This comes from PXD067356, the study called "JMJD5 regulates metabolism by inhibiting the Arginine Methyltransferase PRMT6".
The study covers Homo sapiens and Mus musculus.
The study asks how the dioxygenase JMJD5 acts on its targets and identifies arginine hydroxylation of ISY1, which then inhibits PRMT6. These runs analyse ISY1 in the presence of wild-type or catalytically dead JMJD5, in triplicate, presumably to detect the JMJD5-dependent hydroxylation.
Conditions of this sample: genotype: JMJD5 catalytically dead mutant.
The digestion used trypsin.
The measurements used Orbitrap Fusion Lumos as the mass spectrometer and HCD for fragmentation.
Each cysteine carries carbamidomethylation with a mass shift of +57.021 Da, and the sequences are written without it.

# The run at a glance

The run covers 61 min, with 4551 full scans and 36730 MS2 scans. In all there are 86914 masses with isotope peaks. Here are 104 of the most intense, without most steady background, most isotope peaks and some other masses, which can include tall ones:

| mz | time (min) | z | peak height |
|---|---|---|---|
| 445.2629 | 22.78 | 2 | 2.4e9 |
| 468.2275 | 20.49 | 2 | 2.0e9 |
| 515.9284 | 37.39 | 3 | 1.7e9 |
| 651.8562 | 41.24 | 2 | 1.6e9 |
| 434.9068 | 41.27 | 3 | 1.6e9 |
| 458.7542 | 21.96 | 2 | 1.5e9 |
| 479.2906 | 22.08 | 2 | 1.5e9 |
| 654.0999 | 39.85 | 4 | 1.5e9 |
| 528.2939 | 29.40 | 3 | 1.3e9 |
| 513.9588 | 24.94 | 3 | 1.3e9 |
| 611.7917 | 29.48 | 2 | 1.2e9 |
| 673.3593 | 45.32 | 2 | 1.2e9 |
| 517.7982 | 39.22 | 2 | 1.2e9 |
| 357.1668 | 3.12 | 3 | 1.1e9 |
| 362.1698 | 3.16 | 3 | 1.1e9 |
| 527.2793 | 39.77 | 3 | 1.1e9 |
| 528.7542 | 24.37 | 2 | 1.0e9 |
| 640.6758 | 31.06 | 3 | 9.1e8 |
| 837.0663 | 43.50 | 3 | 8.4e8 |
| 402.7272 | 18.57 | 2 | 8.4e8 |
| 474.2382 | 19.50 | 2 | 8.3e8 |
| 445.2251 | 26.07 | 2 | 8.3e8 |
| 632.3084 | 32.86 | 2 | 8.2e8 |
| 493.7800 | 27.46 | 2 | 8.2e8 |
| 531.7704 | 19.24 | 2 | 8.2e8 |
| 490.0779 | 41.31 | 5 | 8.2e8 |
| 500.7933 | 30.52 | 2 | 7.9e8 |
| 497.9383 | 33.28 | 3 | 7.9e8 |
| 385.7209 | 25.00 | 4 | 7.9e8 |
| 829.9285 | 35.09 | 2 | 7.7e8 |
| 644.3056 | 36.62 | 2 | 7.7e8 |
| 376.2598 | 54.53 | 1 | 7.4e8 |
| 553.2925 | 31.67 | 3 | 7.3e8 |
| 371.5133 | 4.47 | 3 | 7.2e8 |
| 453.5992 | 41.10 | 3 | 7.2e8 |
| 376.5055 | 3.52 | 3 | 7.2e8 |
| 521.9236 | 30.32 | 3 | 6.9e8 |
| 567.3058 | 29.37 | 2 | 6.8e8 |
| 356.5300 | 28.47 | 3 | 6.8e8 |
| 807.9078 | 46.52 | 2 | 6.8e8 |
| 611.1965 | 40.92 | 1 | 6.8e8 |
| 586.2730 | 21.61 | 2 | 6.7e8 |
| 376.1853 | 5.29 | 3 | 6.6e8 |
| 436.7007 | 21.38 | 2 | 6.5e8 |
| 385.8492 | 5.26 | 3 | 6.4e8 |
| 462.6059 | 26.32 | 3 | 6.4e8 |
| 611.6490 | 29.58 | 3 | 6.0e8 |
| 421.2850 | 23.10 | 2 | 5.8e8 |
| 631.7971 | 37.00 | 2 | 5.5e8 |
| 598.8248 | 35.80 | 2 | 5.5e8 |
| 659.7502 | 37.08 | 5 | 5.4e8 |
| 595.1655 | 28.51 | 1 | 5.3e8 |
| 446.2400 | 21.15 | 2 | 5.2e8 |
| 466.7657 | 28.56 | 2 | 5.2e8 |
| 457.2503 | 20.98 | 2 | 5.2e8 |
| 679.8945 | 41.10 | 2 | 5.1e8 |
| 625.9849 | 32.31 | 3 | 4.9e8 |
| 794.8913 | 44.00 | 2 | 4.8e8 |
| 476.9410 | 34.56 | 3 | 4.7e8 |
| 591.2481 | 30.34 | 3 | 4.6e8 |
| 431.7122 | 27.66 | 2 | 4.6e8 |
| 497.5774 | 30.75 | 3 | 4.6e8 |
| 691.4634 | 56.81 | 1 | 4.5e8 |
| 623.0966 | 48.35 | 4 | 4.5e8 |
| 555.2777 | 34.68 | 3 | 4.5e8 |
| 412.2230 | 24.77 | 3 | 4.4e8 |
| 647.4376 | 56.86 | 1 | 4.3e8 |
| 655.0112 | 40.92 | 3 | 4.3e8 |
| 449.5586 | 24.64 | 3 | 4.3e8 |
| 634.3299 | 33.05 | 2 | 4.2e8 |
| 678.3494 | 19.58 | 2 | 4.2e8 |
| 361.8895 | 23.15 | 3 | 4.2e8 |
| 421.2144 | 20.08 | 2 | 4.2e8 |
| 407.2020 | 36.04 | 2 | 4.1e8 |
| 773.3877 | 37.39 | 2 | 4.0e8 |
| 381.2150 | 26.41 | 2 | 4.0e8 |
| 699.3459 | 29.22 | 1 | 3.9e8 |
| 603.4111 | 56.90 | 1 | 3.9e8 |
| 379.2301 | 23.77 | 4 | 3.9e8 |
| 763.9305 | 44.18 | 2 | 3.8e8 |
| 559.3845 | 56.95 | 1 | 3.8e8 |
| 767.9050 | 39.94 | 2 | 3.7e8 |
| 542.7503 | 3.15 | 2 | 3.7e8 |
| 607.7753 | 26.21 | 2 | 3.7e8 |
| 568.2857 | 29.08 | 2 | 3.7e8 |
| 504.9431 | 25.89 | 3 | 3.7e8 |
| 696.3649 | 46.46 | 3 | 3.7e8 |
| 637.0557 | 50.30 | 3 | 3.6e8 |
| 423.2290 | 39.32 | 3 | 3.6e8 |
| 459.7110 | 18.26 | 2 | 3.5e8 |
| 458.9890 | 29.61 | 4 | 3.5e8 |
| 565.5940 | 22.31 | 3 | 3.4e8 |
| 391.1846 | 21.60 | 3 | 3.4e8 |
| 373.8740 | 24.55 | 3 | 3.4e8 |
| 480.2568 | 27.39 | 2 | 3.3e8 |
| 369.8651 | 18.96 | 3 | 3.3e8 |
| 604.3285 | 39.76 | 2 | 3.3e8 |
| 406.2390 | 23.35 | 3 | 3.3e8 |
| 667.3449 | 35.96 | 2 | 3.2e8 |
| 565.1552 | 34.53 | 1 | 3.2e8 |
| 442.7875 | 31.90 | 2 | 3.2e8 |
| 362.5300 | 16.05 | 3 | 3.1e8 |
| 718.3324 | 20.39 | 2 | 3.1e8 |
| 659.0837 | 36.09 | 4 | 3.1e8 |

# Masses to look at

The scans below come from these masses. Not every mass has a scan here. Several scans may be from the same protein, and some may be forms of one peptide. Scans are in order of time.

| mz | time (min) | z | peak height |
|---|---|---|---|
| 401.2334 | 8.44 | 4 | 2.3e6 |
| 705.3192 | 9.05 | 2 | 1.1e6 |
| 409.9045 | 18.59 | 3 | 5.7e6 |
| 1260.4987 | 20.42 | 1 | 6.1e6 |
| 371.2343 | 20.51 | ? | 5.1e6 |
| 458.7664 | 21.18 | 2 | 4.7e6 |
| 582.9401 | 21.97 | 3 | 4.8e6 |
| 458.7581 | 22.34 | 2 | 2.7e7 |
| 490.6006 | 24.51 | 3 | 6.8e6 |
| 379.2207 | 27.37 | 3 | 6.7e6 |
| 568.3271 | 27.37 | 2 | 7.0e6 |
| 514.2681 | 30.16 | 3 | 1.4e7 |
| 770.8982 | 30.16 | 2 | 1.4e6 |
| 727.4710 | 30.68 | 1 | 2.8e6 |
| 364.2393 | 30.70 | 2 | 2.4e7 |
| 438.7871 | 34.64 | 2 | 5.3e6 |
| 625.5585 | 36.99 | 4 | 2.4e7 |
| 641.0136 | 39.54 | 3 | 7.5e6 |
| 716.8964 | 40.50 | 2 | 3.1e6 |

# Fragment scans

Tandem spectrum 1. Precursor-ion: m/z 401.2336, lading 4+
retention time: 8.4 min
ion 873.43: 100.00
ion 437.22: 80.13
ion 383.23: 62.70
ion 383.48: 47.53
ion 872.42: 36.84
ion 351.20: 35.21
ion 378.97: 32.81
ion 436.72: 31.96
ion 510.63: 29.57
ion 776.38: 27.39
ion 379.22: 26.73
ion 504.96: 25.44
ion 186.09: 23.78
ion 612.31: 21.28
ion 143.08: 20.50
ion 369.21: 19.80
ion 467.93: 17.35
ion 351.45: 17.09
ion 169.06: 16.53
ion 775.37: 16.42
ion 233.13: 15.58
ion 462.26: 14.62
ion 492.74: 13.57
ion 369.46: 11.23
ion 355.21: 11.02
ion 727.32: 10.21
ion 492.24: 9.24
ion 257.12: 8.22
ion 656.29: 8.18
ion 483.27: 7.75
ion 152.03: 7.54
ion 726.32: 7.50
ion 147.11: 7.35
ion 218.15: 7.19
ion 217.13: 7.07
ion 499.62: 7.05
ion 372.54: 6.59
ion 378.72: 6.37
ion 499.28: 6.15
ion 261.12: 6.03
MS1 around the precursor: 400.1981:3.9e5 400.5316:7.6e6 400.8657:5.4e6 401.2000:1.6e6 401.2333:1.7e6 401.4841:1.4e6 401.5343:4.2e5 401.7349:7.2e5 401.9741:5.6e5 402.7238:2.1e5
Marked peaks: no assignments
Sequence: none found
Part of the spectrum fits: AAGQPYEQHAK, charge 3, m/z 400.53; its peaks: 143.08 [b2]; 147.11 [y1]; 218.15 [y2]; 355.21 [y3]; 483.27 [y4]; 612.31 [y5]; 775.37 [y6]; 872.42 [y7]

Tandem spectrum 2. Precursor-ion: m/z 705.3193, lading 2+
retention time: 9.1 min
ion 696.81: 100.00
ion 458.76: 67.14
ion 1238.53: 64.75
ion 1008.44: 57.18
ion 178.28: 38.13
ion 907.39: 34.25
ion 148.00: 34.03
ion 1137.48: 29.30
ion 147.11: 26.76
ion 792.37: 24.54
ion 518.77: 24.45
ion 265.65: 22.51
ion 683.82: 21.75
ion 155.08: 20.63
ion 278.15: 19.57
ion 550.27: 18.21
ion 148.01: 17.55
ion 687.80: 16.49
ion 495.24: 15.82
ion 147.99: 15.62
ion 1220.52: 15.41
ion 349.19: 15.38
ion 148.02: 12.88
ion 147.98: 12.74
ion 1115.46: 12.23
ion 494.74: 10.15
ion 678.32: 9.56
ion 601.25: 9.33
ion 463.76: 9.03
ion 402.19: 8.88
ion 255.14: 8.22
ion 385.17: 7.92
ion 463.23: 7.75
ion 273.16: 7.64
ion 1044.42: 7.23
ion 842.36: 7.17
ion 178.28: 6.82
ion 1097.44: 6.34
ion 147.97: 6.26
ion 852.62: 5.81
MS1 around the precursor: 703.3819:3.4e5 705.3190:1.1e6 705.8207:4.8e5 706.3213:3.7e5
Marked peaks: 696.81 [precursor-NH3 2+]; 1238.53 [y11]; 1008.44 [y9]; 907.39 [y8]; 1137.48 [y10]; 147.11 [y1]; 792.37 [y7]; 278.15 [y2]; 550.27 [y5]; 1220.52 [y11-H2O]; 349.19 [y3]; 1115.46 [b10-NH3]; 678.32 [y6]; 601.25 [b5-NH3]; 402.19 [b3]; 255.14 [b2-H2O]; 385.17 [b3-NH3]; 463.23 [y4]; 273.16 [b2]; 1044.42 [b9-NH3]; 842.36 [b7-H2O]
Sequence: (carb)-KTETDNQSNAMK, probability 0.90
From: Terminal uridylyltransferase 4 (TUT4, Q5TAX3)

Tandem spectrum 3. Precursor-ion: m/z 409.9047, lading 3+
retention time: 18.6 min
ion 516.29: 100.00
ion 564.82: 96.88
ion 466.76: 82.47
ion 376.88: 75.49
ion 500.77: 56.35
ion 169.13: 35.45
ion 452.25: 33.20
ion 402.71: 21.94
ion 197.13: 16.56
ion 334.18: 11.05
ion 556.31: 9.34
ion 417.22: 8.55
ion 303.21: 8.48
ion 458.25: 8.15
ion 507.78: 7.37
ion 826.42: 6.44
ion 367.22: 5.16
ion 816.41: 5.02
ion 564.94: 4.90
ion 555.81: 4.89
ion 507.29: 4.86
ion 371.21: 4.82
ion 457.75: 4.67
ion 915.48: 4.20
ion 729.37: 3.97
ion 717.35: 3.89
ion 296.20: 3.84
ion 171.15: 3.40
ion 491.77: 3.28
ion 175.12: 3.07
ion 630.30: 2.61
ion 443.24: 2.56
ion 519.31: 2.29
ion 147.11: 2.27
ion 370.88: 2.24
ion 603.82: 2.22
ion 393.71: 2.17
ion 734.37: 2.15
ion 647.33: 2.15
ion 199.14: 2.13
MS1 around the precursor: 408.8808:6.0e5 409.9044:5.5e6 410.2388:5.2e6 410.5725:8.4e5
Marked peaks: 516.29 [y8 2+]; 564.82 [y9 2+]; 466.76 [y7 2+]; 376.88 [y9 3+]; 169.13 [a2]; 197.13 [b2]; 556.31 [y9-NH3 2+]; 417.22 [y6 2+]; 303.21 [y2]; 458.25 [y7-NH3 2+]; 507.78 [y8-NH3 2+]; 816.41 [y6-NH3]; 555.81 [y9-H2O 2+]; 507.29 [y8-H2O 2+]; 457.75 [y7-H2O 2+]; 915.48 [y7-NH3]; 717.35 [y5-NH3]; 296.20 [b3]; 171.15 [internal-VV-CO]; 147.11 [y1]; 734.37 [y5]; 199.14 [internal-VV]
Sequence: VPVVVCRDRK, probability 0.99
From: Terminal uridylyltransferase 4 (TUT4, Q5TAX3)

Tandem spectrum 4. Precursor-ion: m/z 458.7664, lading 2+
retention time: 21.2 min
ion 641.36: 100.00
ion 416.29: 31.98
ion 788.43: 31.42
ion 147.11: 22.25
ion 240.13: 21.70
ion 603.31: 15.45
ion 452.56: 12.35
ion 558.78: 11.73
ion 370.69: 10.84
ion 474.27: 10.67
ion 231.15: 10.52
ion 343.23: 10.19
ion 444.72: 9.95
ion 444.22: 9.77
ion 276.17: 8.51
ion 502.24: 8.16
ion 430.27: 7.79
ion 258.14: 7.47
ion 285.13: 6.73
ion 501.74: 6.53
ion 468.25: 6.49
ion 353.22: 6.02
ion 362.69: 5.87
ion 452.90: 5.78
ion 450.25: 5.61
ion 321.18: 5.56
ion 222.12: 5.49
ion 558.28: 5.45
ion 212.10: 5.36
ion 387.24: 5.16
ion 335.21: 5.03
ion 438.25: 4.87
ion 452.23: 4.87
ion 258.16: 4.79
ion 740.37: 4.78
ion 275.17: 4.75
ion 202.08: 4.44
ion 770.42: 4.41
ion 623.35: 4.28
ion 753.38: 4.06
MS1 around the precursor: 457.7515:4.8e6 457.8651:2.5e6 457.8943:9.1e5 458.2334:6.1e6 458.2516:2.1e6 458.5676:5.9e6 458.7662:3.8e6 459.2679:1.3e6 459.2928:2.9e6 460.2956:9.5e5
Marked peaks: 641.36 [y6]; 788.43 [y7]; 147.11 [y1]; 343.23 [y3]; 276.17 [b2]; 430.27 [y4]; 450.25 [precursor-NH3 2+]; 321.18 [y6 2+]; 212.10 [internal-PN]; 258.16 [b2-H2O]; 202.08 [internal-NS]; 770.42 [b7]; 623.35 [y6-H2O]
Sequence: KFPNSPVK, probability 0.99
From: Terminal uridylyltransferase 4 (TUT4, Q5TAX3)

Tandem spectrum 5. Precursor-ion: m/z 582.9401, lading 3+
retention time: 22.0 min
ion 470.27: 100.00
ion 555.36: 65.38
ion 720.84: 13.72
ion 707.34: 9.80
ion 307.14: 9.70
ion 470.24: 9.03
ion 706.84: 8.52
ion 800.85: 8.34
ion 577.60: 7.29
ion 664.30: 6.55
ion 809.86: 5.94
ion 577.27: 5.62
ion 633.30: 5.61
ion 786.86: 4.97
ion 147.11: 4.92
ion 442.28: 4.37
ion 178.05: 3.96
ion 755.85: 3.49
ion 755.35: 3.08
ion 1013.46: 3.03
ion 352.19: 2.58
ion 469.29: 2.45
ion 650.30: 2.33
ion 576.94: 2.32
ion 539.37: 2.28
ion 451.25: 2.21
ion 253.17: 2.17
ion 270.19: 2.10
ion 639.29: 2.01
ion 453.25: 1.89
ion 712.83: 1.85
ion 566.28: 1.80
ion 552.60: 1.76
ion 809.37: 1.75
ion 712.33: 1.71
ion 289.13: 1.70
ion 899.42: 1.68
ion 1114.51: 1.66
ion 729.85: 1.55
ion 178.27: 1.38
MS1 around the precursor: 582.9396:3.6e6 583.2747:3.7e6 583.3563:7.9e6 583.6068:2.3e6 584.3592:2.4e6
Marked peaks: 720.84 [b11 2+]; 307.14 [y2]; 470.24 [b4]; 800.85 [b12 2+]; 577.60 [precursor-NH3 3+ M+1]; 664.30 [b10 2+]; 577.27 [precursor-NH3 3+]; 633.30 [b5]; 786.86 [y12-H2O 2+]; 147.11 [y1]; 1013.46 [y7]; 576.94 [precursor-H2O 3+]; 639.29 [y9 2+]; 712.83 [b11-NH3 2+ M+1]; 712.33 [b11-NH3 2+]; 289.13 [y2-H2O]; 899.42 [y6]; 1114.51 [y8]
Sequence: RSPEYTNCRYLCK, probability 0.99
From: Terminal uridylyltransferase 4 (TUT4, Q5TAX3)

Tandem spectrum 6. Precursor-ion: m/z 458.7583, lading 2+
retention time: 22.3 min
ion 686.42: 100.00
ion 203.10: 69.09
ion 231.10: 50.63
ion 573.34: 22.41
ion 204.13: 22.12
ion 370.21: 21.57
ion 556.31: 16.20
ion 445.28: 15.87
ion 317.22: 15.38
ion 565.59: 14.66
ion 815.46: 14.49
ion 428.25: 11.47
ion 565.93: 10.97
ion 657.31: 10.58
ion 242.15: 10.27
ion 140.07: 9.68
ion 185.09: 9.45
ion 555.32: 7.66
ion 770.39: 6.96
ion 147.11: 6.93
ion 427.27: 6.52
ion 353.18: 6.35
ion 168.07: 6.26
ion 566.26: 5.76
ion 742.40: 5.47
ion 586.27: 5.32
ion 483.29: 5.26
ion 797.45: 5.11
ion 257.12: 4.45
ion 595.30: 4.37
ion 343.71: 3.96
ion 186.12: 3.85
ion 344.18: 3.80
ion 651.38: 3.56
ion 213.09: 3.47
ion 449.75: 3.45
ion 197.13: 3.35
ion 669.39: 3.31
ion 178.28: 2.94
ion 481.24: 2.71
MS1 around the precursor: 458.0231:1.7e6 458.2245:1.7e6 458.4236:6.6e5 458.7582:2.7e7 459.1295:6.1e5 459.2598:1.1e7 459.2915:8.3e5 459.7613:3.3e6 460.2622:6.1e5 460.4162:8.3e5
Marked peaks: 686.42 [y6]; 203.10 [a2]; 231.10 [b2]; 573.34 [y5]; 204.13 [y2]; 370.21 [internal-LQQ]; 556.31 [y5-NH3]; 445.28 [y4]; 317.22 [y3]; 815.46 [y7]; 428.25 [y4-NH3]; 242.15 [internal-LQ]; 147.11 [y1]; 427.27 [y4-H2O]; 483.29 [internal-LQQI]; 797.45 [y7-H2O]; 257.12 [internal-QQ]; 343.71 [y6 2+]; 186.12 [y2-H2O]; 344.18 [b3]; 213.09 [b2-H2O]; 449.75 [precursor-H2O 2+]; 669.39 [y6-NH3]
Sequence: TELQQIGK, probability 0.99
From: Terminal uridylyltransferase 4 (TUT4, Q5TAX3)

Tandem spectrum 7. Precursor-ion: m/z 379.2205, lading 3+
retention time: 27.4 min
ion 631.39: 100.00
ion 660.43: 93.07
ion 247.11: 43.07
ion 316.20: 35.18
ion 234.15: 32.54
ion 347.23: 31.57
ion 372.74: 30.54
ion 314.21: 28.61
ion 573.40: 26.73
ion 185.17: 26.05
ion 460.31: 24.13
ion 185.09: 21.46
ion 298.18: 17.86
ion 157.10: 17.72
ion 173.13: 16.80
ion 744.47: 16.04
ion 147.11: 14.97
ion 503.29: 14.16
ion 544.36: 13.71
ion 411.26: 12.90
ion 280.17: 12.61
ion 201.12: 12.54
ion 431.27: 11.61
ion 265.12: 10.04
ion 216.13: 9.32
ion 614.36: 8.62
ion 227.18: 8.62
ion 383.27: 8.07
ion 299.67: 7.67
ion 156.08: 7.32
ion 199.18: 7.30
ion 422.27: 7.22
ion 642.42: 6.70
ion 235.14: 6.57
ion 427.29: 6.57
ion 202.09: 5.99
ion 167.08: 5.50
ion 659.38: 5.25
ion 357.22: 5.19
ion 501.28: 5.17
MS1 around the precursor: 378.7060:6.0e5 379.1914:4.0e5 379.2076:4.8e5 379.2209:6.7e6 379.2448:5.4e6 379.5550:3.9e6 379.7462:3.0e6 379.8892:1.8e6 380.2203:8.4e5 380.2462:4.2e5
Marked peaks: 631.39 [y5]; 316.20 [y5 2+]; 372.74 [y6 2+]; 314.21 [internal-ISI]; 744.47 [y6]; 147.11 [y1]; 544.36 [y4]; 431.27 [y3]; 265.12 [a2]; 614.36 [y5-NH3]; 422.27 [y7 2+]; 357.22 [internal-SIR]
Sequence: EYVISIRQK, probability 0.99
From: Terminal uridylyltransferase 4 (TUT4, Q5TAX3)

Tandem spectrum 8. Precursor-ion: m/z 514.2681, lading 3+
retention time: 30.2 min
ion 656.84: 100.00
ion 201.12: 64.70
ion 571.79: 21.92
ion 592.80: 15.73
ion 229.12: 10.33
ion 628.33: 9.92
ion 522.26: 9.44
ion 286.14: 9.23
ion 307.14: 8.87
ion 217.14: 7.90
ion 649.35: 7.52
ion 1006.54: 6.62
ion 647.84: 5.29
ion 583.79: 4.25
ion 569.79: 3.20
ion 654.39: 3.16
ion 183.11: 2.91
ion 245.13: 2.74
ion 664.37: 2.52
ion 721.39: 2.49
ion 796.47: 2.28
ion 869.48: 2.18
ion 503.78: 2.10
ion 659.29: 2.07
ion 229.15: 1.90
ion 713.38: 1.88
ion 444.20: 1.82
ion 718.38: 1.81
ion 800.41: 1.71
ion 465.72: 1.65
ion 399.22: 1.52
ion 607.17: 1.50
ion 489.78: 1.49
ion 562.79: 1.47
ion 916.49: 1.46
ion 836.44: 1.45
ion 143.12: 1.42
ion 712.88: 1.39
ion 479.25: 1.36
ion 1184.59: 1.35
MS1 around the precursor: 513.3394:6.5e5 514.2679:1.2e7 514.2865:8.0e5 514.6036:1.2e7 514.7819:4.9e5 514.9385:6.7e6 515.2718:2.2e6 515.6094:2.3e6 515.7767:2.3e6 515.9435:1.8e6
Marked peaks: 656.84 [y11 2+]; 201.12 [a2]; 571.79 [y9 2+]; 229.12 [b2]; 628.33 [y10 2+]; 522.26 [y8 2+]; 286.14 [b3]; 307.14 [y2]; 647.84 [y11-H2O 2+]; 659.29 [y5]; 713.38 [y12 2+]; 444.20 [y3]; 465.72 [y7 2+]; 399.22 [b4]; 562.79 [y9-H2O 2+]
Sequence: DLGLVLRDQSHCK, probability 0.99
From: Terminal uridylyltransferase 4 (TUT4, Q5TAX3)

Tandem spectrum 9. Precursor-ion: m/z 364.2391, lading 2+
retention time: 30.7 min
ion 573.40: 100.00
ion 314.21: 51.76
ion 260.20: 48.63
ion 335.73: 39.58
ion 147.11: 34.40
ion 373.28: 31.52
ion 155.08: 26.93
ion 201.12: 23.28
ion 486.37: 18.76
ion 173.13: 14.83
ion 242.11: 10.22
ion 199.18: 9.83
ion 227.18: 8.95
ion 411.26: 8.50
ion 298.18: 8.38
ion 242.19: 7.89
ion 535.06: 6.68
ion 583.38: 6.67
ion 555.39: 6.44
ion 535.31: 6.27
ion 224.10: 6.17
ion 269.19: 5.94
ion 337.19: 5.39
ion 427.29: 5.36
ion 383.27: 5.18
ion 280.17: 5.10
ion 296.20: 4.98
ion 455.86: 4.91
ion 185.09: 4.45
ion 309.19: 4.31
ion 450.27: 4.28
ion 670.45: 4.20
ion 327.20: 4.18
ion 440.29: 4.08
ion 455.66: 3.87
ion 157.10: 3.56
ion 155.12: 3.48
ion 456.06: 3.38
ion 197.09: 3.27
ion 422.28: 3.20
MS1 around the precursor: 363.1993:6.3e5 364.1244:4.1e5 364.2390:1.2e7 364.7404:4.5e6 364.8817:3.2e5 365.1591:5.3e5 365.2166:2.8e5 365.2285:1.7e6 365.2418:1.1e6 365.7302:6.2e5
Marked peaks: 573.40 [y5]; 314.21 [internal-SLL]; 260.20 [y2]; 335.73 [y6 2+]; 147.11 [y1]; 373.28 [y3]; 155.08 [b2]; 201.12 [internal-SL]; 486.37 [y4]; 173.13 [internal-SL-CO]; 242.11 [b3]; 199.18 [internal-LL-CO]; 227.18 [internal-LL]; 411.26 [internal-PSLL]; 298.18 [internal-PSL]; 242.19 [y2-H2O]; 555.39 [y5-H2O]; 224.10 [b3-H2O]; 337.19 [b4-H2O]; 427.29 [internal-SLLL]; 280.17 [internal-PSL-H2O]; 296.20 [internal-SLL-H2O]; 185.09 [internal-PS]; 450.27 [b5-H2O]; 670.45 [y6]; 157.10 [internal-PS-CO]
Sequence: GPSLLLK, probability 0.99
From: Terminal uridylyltransferase 4 (TUT4, Q5TAX3)

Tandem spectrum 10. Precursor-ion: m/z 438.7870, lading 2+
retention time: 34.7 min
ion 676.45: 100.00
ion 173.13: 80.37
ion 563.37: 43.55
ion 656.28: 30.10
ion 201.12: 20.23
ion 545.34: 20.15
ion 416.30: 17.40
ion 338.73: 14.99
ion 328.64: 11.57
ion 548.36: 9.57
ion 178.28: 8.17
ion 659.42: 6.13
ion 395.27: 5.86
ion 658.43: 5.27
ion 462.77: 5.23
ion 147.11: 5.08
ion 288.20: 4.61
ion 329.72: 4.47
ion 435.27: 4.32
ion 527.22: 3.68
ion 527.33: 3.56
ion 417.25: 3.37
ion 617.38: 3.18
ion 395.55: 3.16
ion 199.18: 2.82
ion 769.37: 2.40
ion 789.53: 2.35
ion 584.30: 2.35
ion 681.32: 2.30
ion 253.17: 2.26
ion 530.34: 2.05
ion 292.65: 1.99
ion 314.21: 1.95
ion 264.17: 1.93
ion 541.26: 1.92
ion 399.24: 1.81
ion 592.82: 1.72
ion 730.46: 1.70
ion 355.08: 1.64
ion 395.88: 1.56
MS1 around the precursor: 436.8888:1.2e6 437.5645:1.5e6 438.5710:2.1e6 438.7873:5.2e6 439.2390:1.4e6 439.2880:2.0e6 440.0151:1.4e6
Marked peaks: 676.45 [y5]; 173.13 [a2]; 563.37 [y4]; 201.12 [b2]; 416.30 [y3]; 338.73 [y5 2+]; 659.42 [y5-NH3]; 395.27 [y6 2+]; 147.11 [y1]; 617.38 [b5]; 789.53 [y6]; 314.21 [b3]; 730.46 [b6]
Sequence: SLLFRLK, probability 0.99
From: Terminal uridylyltransferase 4 (TUT4, Q5TAX3) (or a close relative)

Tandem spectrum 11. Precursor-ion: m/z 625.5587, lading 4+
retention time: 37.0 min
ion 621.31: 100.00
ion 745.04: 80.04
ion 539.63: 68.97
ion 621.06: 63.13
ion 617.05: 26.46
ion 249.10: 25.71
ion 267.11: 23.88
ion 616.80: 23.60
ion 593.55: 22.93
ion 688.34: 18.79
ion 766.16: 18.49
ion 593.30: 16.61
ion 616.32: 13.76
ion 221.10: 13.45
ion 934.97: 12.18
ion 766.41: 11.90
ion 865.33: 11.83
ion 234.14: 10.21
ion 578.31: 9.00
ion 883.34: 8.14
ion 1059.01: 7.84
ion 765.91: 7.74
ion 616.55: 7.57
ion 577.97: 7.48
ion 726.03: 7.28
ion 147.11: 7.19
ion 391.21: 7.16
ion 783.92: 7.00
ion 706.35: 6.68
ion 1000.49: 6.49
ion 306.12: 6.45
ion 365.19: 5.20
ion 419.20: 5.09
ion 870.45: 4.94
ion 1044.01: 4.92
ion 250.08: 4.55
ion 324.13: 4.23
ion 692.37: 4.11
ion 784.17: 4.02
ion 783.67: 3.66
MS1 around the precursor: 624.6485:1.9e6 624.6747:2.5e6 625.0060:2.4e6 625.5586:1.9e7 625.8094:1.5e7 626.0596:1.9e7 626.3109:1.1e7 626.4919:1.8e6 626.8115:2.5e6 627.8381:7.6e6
Marked peaks: 621.31 [precursor-NH3 4+]; 745.04 [y19 3+]; 539.63 [y13 3+]; 621.06 [precursor-H2O 4+]; 249.10 [b2-H2O]; 267.11 [b2]; 688.34 [y17 3+]; 593.30 [b15 3+]; 616.32 [y15 3+]; 865.33 [b8-H2O]; 234.14 [y2]; 578.31 [y14 3+ M+1]; 883.34 [b8]; 1059.01 [b18-H2O 2+]; 577.97 [y14 3+]; 726.03 [y18 3+]; 147.11 [y1]; 306.12 [b3-H2O]; 365.19 [y3]; 419.20 [b4-H2O]; 324.13 [b3]
Sequence: EHGITDDDLRVRQEIVEEMSK, probability 0.98
From: Terminal uridylyltransferase 4 (TUT4, Q5TAX3)

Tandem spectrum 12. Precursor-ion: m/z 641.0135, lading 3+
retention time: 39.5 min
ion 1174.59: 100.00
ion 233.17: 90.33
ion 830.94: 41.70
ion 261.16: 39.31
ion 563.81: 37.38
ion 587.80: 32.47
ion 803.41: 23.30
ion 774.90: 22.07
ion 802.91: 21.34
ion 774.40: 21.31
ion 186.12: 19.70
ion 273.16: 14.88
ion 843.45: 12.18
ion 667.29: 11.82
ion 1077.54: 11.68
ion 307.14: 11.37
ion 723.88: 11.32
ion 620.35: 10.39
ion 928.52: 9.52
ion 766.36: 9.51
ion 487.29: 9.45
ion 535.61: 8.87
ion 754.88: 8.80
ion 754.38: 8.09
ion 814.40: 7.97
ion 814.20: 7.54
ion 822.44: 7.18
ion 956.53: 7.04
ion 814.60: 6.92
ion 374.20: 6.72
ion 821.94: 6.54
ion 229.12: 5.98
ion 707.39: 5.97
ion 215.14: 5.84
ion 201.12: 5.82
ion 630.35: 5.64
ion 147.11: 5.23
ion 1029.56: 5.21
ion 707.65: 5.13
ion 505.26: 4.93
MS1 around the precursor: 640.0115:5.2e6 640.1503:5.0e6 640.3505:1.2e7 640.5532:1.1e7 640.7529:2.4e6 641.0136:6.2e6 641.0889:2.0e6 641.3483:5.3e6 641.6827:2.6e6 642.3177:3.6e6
Marked peaks: 1174.59 [y10]; 233.17 [a2]; 830.94 [y15 2+]; 261.16 [b2]; 587.80 [y10 2+]; 774.90 [y14 2+ M+1]; 774.40 [y14 2+]; 186.12 [internal-GK]; 273.16 [internal-SGK]; 667.29 [y5]; 1077.54 [y9]; 307.14 [y2]; 723.88 [y13 2+]; 766.36 [y6]; 822.44 [y15-H2O 2+ M+1]; 374.20 [internal-TSGK]; 821.94 [y15-H2O 2+]; 215.14 [internal-LT]; 201.12 [internal-SI]; 147.11 [y1]
Sequence: FILTSGKPPTIVCSICK, probability 0.99
From: Terminal uridylyltransferase 4 (TUT4, Q5TAX3)

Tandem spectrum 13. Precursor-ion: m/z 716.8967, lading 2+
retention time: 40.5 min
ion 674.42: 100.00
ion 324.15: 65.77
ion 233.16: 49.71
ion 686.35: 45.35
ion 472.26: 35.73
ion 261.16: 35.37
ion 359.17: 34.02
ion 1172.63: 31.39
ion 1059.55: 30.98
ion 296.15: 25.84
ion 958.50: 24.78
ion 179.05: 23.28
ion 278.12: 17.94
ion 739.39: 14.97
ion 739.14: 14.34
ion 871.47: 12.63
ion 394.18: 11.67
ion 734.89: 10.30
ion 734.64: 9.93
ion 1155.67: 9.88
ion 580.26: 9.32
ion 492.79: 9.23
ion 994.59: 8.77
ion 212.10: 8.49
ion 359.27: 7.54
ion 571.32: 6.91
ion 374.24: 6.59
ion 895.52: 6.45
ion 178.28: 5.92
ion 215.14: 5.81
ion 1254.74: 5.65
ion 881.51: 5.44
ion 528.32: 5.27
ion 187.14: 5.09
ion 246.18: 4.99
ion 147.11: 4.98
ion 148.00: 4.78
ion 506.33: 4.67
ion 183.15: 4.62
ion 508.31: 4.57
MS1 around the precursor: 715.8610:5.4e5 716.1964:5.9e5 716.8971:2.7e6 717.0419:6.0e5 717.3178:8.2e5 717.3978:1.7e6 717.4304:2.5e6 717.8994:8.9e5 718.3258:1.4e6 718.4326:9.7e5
Relative to scan 12, this peptide measures about 488.24 Da lighter. The peaks in common include scan 12's b2. Moved by the same mass: scan 12's y5 to 179.05 (y1 here), y6 to 278.12 (y2 here), y10 to 686.35 (y6 here).
Marked peaks: 233.16 [a2]; 686.35 [y6]; 261.16 [b2]; 1172.63 [y11]; 1059.55 [y10]; 958.50 [y9]; 179.05 [y1]; 278.12 [y2]; 871.47 [y8]; 1155.67 [b11]; 374.24 [b3]; 215.14 [internal-LT]; 1254.74 [b12]; 187.14 [internal-LT-CO]; 508.31 [internal-PPTIV]
Sequence: FILTSGKPPTIVC, probability 0.99
From: Terminal uridylyltransferase 4 (TUT4, Q5TAX3)

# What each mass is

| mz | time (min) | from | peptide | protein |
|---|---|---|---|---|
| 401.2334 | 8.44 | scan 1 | no label | - |
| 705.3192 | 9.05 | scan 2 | (carb)-KTETDNQSNAMK | TUT4 |
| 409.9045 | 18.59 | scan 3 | VPVVVCRDRK | TUT4 |
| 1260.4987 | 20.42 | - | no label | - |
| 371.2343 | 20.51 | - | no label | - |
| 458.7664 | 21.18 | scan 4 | KFPNSPVK | TUT4 |
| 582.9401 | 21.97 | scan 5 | RSPEYTNCRYLCK | TUT4 |
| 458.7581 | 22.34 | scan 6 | TELQQIGK | TUT4 |
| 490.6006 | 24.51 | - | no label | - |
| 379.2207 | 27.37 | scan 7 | EYVISIRQK | TUT4 |
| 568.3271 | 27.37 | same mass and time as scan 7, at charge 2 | EYVISIRQK | TUT4 |
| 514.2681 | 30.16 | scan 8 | DLGLVLRDQSHCK | TUT4 |
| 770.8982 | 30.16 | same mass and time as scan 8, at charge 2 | DLGLVLRDQSHCK | TUT4 |
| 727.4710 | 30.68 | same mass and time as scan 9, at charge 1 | GPSLLLK | TUT4 |
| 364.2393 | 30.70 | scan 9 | GPSLLLK | TUT4 |
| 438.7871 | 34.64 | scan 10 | SLLFRLK | TUT4 (or a close relative) |
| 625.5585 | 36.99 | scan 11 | EHGITDDDLRVRQEIVEEMSK | TUT4 |
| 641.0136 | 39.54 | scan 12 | FILTSGKPPTIVCSICK | TUT4 |
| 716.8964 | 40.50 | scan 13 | FILTSGKPPTIVC | TUT4 |

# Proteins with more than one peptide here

- Scans 2, 3, 4, 5, 6, 7, 8, 9, 10, 11, 12 and 13: 12 peptides of Terminal uridylyltransferase 4 (TUT4, Q5TAX3). These scans cover residues 85-97, 100-107, 163-169, 175-182, 295-307, 365-385, 453-462, 600-611, 903-919, 1204-1212 and 1313-1319 of its 1644 residues. 1 of the peptides could also come from a close relative.